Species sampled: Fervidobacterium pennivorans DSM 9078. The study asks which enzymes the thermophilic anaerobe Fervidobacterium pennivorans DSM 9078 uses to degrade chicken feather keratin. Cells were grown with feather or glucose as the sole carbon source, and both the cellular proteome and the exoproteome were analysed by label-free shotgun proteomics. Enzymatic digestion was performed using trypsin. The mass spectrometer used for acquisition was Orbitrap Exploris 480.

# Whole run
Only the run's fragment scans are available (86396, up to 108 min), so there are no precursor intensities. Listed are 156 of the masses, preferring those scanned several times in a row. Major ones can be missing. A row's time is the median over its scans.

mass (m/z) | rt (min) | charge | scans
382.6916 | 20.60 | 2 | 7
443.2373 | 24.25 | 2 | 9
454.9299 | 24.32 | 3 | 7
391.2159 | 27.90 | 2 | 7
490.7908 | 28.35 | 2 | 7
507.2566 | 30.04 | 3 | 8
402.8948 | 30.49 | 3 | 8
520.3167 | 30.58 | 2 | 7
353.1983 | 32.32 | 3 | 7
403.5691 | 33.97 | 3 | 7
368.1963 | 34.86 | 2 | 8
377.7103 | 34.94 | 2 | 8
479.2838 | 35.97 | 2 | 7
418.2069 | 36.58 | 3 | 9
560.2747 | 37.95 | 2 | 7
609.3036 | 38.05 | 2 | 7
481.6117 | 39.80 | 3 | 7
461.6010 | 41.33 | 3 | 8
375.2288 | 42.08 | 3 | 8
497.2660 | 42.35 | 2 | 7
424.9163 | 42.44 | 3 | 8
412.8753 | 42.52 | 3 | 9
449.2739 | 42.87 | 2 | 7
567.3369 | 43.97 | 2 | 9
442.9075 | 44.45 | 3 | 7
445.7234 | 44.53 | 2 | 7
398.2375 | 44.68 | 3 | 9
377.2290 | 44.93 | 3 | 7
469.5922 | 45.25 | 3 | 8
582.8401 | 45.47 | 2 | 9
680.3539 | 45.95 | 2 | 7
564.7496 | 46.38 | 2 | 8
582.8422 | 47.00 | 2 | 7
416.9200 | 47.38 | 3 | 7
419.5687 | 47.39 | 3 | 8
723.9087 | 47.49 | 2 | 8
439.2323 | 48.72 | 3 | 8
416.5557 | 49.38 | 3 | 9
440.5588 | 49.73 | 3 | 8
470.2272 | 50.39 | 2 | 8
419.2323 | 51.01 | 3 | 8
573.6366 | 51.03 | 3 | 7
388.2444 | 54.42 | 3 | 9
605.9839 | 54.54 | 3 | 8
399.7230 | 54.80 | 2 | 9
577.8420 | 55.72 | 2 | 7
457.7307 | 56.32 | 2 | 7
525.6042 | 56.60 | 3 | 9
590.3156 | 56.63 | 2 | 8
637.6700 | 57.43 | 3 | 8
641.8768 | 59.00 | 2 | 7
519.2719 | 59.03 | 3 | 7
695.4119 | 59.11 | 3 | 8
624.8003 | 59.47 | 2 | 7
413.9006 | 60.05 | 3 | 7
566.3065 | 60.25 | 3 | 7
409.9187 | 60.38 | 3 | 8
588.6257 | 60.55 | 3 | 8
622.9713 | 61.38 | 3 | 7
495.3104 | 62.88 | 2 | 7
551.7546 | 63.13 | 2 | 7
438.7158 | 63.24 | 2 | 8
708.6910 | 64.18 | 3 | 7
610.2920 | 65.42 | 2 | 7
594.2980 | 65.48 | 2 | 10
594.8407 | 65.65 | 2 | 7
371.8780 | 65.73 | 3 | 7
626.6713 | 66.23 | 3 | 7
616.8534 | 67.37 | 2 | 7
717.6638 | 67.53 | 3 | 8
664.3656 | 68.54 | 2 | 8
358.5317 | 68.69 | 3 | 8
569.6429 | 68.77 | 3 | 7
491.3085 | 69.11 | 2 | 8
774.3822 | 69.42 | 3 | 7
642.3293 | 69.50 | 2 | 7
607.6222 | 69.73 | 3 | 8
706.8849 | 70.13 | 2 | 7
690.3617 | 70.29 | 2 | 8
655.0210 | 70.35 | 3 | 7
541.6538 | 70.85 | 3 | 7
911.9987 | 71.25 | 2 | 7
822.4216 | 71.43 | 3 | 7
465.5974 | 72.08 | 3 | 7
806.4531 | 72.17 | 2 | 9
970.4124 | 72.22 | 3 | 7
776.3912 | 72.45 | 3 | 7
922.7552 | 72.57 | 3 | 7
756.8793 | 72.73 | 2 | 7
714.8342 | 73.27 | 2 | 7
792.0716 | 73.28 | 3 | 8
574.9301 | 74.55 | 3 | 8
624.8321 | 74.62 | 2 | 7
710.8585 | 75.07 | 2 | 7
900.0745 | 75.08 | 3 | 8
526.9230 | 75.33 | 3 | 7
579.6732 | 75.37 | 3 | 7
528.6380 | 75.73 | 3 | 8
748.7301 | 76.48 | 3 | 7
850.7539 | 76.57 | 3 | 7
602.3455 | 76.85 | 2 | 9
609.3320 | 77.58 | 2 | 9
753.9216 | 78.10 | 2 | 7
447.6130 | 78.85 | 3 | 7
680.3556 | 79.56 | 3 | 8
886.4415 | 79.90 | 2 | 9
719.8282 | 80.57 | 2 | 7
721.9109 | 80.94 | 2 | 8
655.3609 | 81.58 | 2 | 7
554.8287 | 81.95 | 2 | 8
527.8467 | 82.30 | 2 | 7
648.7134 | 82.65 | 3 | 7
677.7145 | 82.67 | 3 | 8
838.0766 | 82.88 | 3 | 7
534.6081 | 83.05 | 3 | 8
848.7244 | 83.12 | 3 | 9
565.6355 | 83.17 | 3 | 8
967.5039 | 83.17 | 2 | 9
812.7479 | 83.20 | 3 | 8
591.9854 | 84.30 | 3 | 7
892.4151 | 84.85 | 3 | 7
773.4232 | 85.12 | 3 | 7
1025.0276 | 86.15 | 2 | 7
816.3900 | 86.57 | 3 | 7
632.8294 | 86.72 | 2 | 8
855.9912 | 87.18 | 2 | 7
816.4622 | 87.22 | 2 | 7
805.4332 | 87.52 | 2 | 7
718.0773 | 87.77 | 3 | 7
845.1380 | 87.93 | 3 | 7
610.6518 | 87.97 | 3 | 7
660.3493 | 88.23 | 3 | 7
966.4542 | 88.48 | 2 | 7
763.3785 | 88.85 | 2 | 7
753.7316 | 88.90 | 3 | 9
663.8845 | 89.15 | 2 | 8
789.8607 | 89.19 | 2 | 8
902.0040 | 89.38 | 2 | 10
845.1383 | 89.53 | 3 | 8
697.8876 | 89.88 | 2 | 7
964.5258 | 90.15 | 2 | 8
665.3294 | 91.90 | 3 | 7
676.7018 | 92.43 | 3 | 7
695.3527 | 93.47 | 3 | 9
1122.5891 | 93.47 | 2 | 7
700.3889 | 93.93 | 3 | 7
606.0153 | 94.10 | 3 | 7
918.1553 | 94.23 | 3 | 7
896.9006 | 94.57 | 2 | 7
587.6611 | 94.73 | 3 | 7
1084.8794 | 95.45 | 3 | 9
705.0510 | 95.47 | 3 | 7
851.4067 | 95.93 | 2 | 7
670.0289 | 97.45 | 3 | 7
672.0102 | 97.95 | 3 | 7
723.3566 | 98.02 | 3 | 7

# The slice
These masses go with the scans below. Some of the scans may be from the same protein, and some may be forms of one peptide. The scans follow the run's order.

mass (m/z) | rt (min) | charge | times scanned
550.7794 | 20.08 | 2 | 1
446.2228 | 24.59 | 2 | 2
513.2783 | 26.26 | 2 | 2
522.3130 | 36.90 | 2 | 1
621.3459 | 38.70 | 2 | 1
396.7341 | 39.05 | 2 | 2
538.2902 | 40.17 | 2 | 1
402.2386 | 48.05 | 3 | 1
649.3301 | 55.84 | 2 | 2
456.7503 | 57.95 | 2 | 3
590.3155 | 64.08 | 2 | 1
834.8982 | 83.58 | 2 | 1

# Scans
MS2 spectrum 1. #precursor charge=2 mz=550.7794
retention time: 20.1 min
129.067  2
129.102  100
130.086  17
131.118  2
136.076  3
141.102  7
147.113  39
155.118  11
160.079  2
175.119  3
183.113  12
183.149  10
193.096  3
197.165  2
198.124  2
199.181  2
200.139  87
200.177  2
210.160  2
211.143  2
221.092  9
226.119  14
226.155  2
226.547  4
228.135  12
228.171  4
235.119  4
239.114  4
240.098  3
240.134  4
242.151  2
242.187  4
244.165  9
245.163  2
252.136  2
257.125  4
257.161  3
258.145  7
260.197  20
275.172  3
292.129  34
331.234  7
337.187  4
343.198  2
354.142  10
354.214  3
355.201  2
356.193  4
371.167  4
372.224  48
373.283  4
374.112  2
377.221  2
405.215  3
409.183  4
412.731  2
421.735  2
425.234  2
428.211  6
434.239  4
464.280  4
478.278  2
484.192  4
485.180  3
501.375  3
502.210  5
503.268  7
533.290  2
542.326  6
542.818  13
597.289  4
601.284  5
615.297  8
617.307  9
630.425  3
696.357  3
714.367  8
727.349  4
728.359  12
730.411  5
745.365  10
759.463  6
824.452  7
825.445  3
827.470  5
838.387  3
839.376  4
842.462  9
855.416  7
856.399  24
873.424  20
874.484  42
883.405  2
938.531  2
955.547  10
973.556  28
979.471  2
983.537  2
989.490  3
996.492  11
Call: NIQQNMPQK 99%
From: LysM domain-containing protein (Ferpe_2043, H9UEZ7)
Assigned peaks:
ion	m/z
y1	147.113
y2	275.172
y3	372.224
y4	503.268
y4(2+)	252.136
y5	617.307
y6	745.365
y7	873.424
b2	228.135
b3	356.193
y1-18	129.102
y1-17	130.086
y2-18	257.161
y2-17	258.145
y3-18	354.214
y3-17	355.201
y7-17	856.399
a2	200.139
int(QQN)	371.167
int(QQNM)	502.210

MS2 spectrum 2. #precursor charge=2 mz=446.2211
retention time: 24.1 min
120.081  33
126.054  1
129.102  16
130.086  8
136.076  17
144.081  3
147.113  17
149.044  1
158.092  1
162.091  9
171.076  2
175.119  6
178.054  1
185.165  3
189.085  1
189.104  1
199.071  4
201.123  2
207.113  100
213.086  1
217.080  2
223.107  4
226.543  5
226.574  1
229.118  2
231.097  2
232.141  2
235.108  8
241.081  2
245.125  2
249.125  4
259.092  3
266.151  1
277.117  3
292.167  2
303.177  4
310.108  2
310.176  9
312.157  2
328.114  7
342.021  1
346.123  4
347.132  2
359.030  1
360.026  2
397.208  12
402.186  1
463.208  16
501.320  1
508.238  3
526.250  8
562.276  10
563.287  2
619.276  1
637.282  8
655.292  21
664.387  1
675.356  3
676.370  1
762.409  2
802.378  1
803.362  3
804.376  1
Call: ESLVC(cam)AGR 90%
From: 1-deoxy-D-xylulose 5-phosphate reductoisomerase (dxr, H9UBC6)
Assigned peaks:
ion	m/z
y1	175.119
y2	232.141
y3	303.177
y4	463.208
y5	562.276
y6	675.356
b2	217.080
y1-17	158.092
b2-18	199.071
b3-18	312.157
a2	189.085

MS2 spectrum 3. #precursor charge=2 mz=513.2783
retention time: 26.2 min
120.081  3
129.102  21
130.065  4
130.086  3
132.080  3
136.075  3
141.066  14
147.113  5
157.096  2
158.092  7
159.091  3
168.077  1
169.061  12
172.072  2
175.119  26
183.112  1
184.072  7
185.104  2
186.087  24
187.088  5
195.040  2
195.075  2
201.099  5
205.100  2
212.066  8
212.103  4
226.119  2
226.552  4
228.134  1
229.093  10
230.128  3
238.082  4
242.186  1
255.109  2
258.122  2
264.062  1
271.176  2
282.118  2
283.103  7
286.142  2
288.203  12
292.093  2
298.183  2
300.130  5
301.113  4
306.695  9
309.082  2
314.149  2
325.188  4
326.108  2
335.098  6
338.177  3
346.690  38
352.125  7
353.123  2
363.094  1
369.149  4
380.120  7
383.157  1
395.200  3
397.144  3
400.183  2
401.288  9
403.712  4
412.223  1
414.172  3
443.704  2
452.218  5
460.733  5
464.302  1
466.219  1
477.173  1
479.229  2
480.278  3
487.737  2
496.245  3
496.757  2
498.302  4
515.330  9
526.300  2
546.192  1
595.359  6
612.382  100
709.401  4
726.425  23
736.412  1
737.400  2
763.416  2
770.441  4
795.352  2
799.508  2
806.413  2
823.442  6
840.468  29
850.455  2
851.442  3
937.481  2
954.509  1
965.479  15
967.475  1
Call: ANNNPNLLR 99%
From: Diaminopimelate decarboxylase (lysA, H9UAL9)
Assigned peaks:
ion	m/z
y1	175.119
y2	288.203
y3	401.288
y4	515.330
y5	612.382
y5(2+)	306.695
y6	726.425
y7	840.468
y8	954.509
b2	186.087
b3	300.130
b4	414.172
b8	851.442
y2-17	271.176
y4-17	498.302
y5-17	595.359
y5-17(2+)	298.183
y6-17	709.401
y7-17	823.442
y7-17(2+)	412.223
y8-17	937.481
b2-18	168.077
b2-17	169.061
b3-18	282.118
b3-17	283.103
b4-17	397.144
a2	158.092
int(NN-28)	201.099
int(NP)	212.103
int(NL)	228.134
int(NN)	229.093
int(PNL)	325.188

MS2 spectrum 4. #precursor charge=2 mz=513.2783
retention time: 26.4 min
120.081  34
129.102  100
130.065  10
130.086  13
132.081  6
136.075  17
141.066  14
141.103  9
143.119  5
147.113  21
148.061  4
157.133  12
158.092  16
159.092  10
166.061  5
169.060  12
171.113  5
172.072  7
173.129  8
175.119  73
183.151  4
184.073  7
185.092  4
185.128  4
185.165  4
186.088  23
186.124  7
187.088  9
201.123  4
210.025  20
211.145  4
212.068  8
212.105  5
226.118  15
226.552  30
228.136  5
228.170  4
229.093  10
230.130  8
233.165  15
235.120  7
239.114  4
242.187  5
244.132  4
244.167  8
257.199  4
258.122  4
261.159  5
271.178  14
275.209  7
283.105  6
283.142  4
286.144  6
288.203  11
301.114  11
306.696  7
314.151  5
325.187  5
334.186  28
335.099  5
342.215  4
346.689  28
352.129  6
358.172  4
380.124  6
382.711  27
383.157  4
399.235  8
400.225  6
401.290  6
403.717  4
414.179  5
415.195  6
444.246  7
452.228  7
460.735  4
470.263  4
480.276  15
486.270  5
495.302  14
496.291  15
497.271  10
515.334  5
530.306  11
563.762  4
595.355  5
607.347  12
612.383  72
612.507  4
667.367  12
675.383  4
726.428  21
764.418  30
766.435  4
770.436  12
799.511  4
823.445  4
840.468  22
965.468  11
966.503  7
The same precursor as scan 3 and at about the same time. The peaks in common include scan 3's y1, y2, y3, y4, y5, y5(2+), y6 and y7.
Call: ANNNPNLLR 99%
From: Diaminopimelate decarboxylase (lysA, H9UAL9)
Assigned peaks:
ion	m/z
y1	175.119
y2	288.203
y3	401.290
y4	515.334
y5	612.383
y5(2+)	306.696
y6	726.428
y7	840.468
b2	186.088
b4	414.179
y2-17	271.178
y5-17	595.355
y7-17	823.445
b2-17	169.060
b3-17	283.105
a2	158.092
int(PNL)	325.187

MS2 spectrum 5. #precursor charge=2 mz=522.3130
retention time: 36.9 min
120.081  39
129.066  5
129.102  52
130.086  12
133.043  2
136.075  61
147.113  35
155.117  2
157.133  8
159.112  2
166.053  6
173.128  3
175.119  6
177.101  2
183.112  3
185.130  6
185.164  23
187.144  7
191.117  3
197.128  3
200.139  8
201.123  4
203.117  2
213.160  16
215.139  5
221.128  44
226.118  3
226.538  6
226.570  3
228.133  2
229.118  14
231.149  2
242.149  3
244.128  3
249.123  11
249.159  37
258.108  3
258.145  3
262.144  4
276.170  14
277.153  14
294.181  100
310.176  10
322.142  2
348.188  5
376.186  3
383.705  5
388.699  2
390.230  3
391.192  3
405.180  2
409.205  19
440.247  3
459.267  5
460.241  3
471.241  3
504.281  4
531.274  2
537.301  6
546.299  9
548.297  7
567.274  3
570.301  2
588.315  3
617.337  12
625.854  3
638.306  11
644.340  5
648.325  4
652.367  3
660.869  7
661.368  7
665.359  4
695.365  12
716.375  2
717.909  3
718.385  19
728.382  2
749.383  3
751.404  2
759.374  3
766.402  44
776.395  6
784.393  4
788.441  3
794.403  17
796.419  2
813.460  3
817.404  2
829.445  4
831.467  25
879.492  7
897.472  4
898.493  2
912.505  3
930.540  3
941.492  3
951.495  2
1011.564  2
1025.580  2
Call: IVLTASGGAVR 90%
From: 1-deoxy-D-xylulose 5-phosphate reductoisomerase (dxr, H9UBC6)
Assigned peaks:
ion	m/z
y1	175.119
y5	459.267
y6	546.299
y7	617.337
y8	718.385
y9	831.467
y10	930.540
b2	213.160
y9-18	813.460
a2	185.164
Probable co-eluting peptide: YLAFNMRK/2 at m/z 521.78, with y1 147.113, b2 277.153, y4 548.297, y5 695.365, y6 766.402, y7 879.492

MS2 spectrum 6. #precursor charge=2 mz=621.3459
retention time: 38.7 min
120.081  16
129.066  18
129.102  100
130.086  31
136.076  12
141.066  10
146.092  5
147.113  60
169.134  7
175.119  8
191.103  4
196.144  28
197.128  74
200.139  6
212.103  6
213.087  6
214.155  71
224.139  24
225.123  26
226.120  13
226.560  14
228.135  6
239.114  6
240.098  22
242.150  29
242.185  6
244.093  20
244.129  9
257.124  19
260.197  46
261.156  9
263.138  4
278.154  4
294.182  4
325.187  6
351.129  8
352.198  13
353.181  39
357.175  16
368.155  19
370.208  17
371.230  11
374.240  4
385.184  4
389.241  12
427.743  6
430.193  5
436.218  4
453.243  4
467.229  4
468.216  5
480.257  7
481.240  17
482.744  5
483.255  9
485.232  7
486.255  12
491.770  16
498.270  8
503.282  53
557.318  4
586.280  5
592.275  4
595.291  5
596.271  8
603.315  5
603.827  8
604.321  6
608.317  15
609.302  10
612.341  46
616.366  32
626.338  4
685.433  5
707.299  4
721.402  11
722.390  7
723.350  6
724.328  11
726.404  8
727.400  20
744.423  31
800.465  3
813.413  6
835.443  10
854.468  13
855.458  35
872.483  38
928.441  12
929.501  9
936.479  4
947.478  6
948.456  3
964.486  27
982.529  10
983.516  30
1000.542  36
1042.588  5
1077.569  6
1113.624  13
Call: QLQQQINELK 90%; alternatively QLQQQINEIK 10%
These differ only by I and L, which have the same mass.
From: LysM domain-containing protein (Ferpe_2043, H9UEZ7)
Assigned peaks under the best match:
ion	m/z
y1	147.113
y2	260.197
y3	389.241
y4	503.282
y5	616.366
y6	744.423
y7	872.483
y8	1000.542
y9	1113.624
y9(2+)	557.318
b2	242.150
b3	370.208
b4	498.270
y1-18	129.102
y1-17	130.086
y2-18	242.185
y3-18	371.230
y4-17	486.255
y6-17	727.400
y7-18	854.468
y7-17	855.458
y7-18(2+)	427.743
y8-18	982.529
y8-17	983.516
y8-18(2+)	491.770
b2-18	224.139
b2-17	225.123
b3-18	352.198
b3-17	353.181
b4-18	480.257
b4-17	481.240
b5-18	608.317
b5-17	609.302
b6-18	721.402
b6-17	722.390
b7-18	835.443
b8-18	964.486
b9-18	1077.569
a2	214.155
prec-18(2+)	612.341
int(IN-28)	200.139
int(IN)	228.135
int(NE)	244.093
int(QQ)	257.124
int(INE)	357.175
int(QQQ)	385.184
int(QINE)	485.232

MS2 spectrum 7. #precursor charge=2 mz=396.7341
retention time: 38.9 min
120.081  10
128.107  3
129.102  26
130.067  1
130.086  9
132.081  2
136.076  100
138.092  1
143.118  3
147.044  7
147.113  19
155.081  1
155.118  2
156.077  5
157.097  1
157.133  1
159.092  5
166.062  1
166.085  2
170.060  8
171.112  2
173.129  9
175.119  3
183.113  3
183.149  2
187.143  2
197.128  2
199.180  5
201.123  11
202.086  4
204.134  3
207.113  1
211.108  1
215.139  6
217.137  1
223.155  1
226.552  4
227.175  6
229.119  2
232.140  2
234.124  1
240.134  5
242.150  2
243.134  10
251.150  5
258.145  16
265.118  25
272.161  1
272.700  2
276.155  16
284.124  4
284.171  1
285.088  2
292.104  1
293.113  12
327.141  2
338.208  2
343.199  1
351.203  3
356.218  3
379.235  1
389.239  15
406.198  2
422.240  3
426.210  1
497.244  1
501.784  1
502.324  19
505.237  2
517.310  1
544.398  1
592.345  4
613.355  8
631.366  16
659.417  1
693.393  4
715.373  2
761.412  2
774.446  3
Call: VTGIAFGK 99%
From: 1-deoxy-D-xylulose 5-phosphate reductoisomerase (dxr, H9UBC6)
Assigned peaks:
ion	m/z
y1	147.113
y2	204.134
y3	351.203
y4	422.240
y6	592.345
y7	693.393
b2	201.123
b3	258.145
y1-18	129.102
y1-17	130.086
b2-18	183.113
b3-18	240.134
a2	173.129
int(GIA)	242.150
int(TGI)	272.161
int(TGIA)	343.199
immonium F	120.081

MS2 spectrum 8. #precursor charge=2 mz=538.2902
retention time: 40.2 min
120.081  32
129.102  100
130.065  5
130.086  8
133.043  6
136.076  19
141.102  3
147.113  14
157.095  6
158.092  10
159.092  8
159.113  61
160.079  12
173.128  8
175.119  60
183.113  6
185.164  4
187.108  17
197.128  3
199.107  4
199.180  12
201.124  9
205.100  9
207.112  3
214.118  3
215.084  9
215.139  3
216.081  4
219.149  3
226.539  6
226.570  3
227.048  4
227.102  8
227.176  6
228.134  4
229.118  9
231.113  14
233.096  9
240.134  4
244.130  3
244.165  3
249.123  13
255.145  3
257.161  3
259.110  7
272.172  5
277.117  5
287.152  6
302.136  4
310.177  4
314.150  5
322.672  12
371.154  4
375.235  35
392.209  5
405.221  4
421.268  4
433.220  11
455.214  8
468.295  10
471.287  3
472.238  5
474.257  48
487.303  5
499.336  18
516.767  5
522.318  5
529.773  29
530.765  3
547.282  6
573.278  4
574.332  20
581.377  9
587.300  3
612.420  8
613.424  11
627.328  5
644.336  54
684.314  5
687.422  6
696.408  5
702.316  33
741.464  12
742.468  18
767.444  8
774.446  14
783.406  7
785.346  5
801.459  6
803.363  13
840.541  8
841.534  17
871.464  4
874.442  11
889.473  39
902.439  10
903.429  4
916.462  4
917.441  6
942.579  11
Call: SVDSLSAQIR 99%
From: LysM domain-containing protein (Ferpe_2043, H9UEZ7)
Assigned peaks:
ion	m/z
y1	175.119
y4	487.303
y5	574.332
y6	687.422
y7	774.446
y8	889.473
b2	187.108
b3	302.136
y1-17	158.092
y8-18	871.464
b4-18	371.154
a2	159.113
prec-17(2+)	529.773
Probable co-eluting peptide: C(cam)M(ox)ADLPVPR/2 at m/z 537.76, with y2 272.172, y4 468.295, y5 581.377, y6 696.408, y7 767.444

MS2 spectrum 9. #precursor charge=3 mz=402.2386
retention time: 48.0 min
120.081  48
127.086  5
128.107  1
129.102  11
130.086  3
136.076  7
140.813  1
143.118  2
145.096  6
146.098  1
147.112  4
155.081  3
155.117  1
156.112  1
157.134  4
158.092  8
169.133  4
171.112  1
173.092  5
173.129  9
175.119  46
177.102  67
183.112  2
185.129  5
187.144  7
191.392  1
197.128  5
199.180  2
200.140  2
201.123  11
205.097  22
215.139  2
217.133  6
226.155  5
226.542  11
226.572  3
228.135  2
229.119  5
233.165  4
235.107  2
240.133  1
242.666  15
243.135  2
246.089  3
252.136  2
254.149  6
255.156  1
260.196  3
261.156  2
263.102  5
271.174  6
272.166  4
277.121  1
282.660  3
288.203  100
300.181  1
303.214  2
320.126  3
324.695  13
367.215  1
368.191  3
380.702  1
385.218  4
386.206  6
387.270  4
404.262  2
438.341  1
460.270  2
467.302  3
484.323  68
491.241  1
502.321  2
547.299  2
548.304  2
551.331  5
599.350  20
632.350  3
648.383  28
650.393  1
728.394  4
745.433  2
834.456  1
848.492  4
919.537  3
Call: ATLASIPFTKR 99%
From: 1-deoxy-D-xylulose 5-phosphate reductoisomerase (dxr, H9UBC6)
Assigned peaks:
ion	m/z
y1	175.119
y2	303.214
y3	404.262
y4	551.331
y5	648.383
y5(2+)	324.695
y7	848.492
y8	919.537
y8(2+)	460.270
b2	173.092
y1-17	158.092
b2-18	155.081
a2	145.096
immonium F	120.081
a2 13C	146.098
Probable co-eluting peptide: GFDPVLR/2 at m/z 402.22, with b2 205.097, y2 288.203, b3 320.126, y3 387.270, y4 484.323, y5 599.350

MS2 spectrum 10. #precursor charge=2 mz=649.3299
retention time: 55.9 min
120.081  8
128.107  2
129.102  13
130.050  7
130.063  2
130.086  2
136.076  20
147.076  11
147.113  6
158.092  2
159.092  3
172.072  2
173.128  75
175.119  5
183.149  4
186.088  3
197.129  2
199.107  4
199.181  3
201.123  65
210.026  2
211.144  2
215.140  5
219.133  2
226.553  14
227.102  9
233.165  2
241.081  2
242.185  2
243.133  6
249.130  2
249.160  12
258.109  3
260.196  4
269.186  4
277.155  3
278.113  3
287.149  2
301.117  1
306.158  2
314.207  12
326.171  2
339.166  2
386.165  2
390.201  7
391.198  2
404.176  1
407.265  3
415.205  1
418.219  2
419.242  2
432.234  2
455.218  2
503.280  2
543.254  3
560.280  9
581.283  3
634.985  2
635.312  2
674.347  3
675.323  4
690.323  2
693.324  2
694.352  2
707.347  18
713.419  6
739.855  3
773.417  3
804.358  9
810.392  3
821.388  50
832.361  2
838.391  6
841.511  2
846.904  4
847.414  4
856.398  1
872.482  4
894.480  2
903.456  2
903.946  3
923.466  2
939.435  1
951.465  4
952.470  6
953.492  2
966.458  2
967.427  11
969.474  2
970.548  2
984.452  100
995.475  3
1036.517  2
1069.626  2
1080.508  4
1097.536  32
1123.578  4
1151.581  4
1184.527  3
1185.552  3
Call: SLIYNFRQEQ 99%
From: ECF transporter S component (Ferpe_1684, H9UDZ9)
Assigned peaks:
ion	m/z
y1	147.076
y3	404.176
y4	560.280
y5	707.347
y6	821.388
y7	984.452
y8	1097.536
b2	201.123
b3	314.207
b7	894.480
b9	1151.581
y1-17	130.050
y2-18	258.109
y3-18	386.165
y4-17	543.254
y5-17	690.323
y6-17	804.358
y7-17	967.427
y8-17	1080.508
a2	173.128
int(IY-28)	249.160
int(IY)	277.155
int(YN)	278.113
int(IYN)	391.198
int(NFR)	418.219
int(FRQ)	432.234
int(YNFR)	581.283
immonium F	120.081
immonium Y	136.076

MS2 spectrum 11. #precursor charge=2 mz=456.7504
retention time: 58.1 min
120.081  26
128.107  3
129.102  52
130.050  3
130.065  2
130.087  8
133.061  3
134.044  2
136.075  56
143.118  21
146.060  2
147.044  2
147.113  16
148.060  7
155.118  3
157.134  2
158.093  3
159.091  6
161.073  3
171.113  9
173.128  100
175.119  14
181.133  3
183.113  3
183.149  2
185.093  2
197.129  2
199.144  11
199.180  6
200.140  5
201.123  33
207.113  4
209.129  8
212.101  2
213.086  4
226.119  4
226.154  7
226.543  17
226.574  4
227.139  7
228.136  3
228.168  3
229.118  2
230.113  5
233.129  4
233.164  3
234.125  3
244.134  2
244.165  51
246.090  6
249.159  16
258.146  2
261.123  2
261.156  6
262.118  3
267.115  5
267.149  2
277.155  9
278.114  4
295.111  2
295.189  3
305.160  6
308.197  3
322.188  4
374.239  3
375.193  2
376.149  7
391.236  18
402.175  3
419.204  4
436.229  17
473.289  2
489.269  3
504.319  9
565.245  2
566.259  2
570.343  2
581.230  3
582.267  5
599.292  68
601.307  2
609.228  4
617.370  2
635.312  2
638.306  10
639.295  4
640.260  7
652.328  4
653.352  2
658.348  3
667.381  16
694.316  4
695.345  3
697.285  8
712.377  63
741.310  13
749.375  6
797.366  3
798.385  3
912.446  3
Relative to scan 10, this peptide measures about 385.16 Da lighter. Shared peaks include scan 10's b2. Moved by the same mass: scan 10's y4 to 175.119 (y1 here), y5 to 322.188 (y2 here), y6 to 436.229 (y3 here), y7 to 599.292 (y4 here), y8 to 712.377 (y5 here).
Call: SLIYNFR 99%
From: ECF transporter S component (Ferpe_1684, H9UDZ9)
Assigned peaks:
ion	m/z
y1	175.119
y2	322.188
y3	436.229
y4	599.292
y5	712.377
b2	201.123
y1-17	158.093
y2-17	305.160
y3-17	419.204
y4-17	582.267
y5-17	695.345
b2-18	183.113
a2	173.128
int(NF-28)	234.125
int(IY-28)	249.159
int(NF)	262.118
int(IY)	277.155
int(YN)	278.114
immonium F	120.081
immonium Y	136.075

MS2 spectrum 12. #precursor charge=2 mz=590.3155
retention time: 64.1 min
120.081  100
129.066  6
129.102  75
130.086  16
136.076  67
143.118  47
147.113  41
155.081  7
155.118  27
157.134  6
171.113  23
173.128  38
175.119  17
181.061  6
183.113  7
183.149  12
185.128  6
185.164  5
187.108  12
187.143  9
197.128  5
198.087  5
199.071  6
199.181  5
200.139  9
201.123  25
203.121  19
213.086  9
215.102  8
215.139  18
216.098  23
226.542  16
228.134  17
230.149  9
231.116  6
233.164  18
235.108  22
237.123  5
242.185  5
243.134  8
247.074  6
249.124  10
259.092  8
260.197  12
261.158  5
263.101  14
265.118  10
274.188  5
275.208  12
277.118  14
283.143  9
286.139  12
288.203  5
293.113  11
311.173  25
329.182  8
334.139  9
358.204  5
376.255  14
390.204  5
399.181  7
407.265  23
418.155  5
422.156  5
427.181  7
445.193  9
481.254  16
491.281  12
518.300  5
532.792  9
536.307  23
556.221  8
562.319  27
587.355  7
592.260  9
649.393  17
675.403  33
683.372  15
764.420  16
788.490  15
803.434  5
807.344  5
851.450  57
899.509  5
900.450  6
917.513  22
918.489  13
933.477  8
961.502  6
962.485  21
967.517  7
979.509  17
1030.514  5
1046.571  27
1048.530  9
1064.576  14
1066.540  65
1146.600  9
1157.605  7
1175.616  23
Call: ISQSDIEFLK 99%
From: LysM domain-containing protein (Ferpe_2043, H9UEZ7)
Assigned peaks:
ion	m/z
y1	147.113
y2	260.197
y3	407.265
y4	536.307
y5	649.393
y6	764.420
y7	851.450
y8	979.509
y9	1066.540
b2	201.123
b3	329.182
y1-18	129.102
y1-17	130.086
y2-18	242.185
y4-18	518.300
y8-18	961.502
y8-17	962.485
y8-18(2+)	481.254
y9-18	1048.530
b2-18	183.113
b3-18	311.173
a2	173.128
int(IEF)	390.204
int(SQSD)	418.155
int(SDIE)	445.193
immonium F	120.081
Probable co-eluting peptide: VADFYEEEILADTKK/3 at m/z 590.96, with b2 171.113, y2 275.208, b3 286.139, y3 376.255, y4 491.281, y5 562.319, y6 675.403, y7 788.490, y9 1046.571, y10 1175.616

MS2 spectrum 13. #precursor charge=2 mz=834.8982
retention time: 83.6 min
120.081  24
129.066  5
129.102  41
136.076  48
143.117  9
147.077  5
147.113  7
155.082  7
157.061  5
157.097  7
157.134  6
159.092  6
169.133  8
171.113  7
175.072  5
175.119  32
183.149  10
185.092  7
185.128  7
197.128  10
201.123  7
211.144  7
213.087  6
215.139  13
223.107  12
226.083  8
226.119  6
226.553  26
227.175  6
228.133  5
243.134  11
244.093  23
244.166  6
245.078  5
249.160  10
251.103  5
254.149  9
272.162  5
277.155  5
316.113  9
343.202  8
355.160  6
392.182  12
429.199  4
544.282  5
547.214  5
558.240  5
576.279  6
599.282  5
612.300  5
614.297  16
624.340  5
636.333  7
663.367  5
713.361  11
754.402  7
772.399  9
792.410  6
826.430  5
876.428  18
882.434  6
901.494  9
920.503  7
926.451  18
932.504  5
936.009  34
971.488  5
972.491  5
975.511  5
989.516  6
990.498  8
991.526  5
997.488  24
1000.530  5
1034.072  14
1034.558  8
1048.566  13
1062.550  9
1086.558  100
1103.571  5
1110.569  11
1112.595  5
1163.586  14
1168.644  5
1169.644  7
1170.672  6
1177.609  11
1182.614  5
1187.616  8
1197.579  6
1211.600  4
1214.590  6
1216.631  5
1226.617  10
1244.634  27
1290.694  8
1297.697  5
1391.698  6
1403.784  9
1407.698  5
Call: SSSYGTPLYVYFER 99%
From: Diaminopimelate decarboxylase (lysA, H9UAL9)
Assigned peaks:
ion	m/z
y1	175.119
y4	614.297
y5	713.361
y6	876.428
y7	989.516
y8	1086.558
y9	1187.616
y10	1244.634
y11	1407.698
b2	175.072
y7-18	971.488
y7-17	972.491
y10-18	1226.617
b2-18	157.061
b3-18	244.093
a2	147.077
immonium F	120.081
immonium Y	136.076

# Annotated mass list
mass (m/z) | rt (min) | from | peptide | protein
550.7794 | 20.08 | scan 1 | NIQQNMPQK | LysM domain-containing protein (H9UEZ7)
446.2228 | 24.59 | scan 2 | ESLVC(cam)AGR | dxr
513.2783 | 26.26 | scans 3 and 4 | ANNNPNLLR | lysA
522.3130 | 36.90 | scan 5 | IVLTASGGAVR | dxr
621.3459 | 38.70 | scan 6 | QLQQQINELK | LysM domain-containing protein (H9UEZ7)
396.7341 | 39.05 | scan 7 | VTGIAFGK | dxr
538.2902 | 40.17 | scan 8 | SVDSLSAQIR | LysM domain-containing protein (H9UEZ7)
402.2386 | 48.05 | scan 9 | ATLASIPFTKR | dxr
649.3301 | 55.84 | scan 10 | SLIYNFRQEQ | ECF transporter S component (H9UDZ9)
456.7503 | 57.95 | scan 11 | SLIYNFR | ECF transporter S component (H9UDZ9)
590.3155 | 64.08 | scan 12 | ISQSDIEFLK | LysM domain-containing protein (H9UEZ7)
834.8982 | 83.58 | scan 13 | SSSYGTPLYVYFER | lysA

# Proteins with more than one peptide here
- Scans 1, 6, 8 and 12: 4 peptides of LysM domain-containing protein (Ferpe_2043, H9UEZ7). These scans cover residues 170-208 of its 494 residues.
- Scans 2, 5, 7 and 9: 4 peptides of 1-deoxy-D-xylulose 5-phosphate reductoisomerase (dxr, H9UBC6). These scans cover residues 31-38, 94-104, 111-118 and 152-162 of its 369 residues.
- Scans 3, 4 and 13: 2 peptides of Diaminopimelate decarboxylase (lysA, H9UAL9). These scans cover residues 22-35 and 61-69 of its 403 residues.
- Scans 10 and 11: 2 peptides of ECF transporter S component (Ferpe_1684, H9UDZ9). These scans cover residues 182-191 of its 191 residues.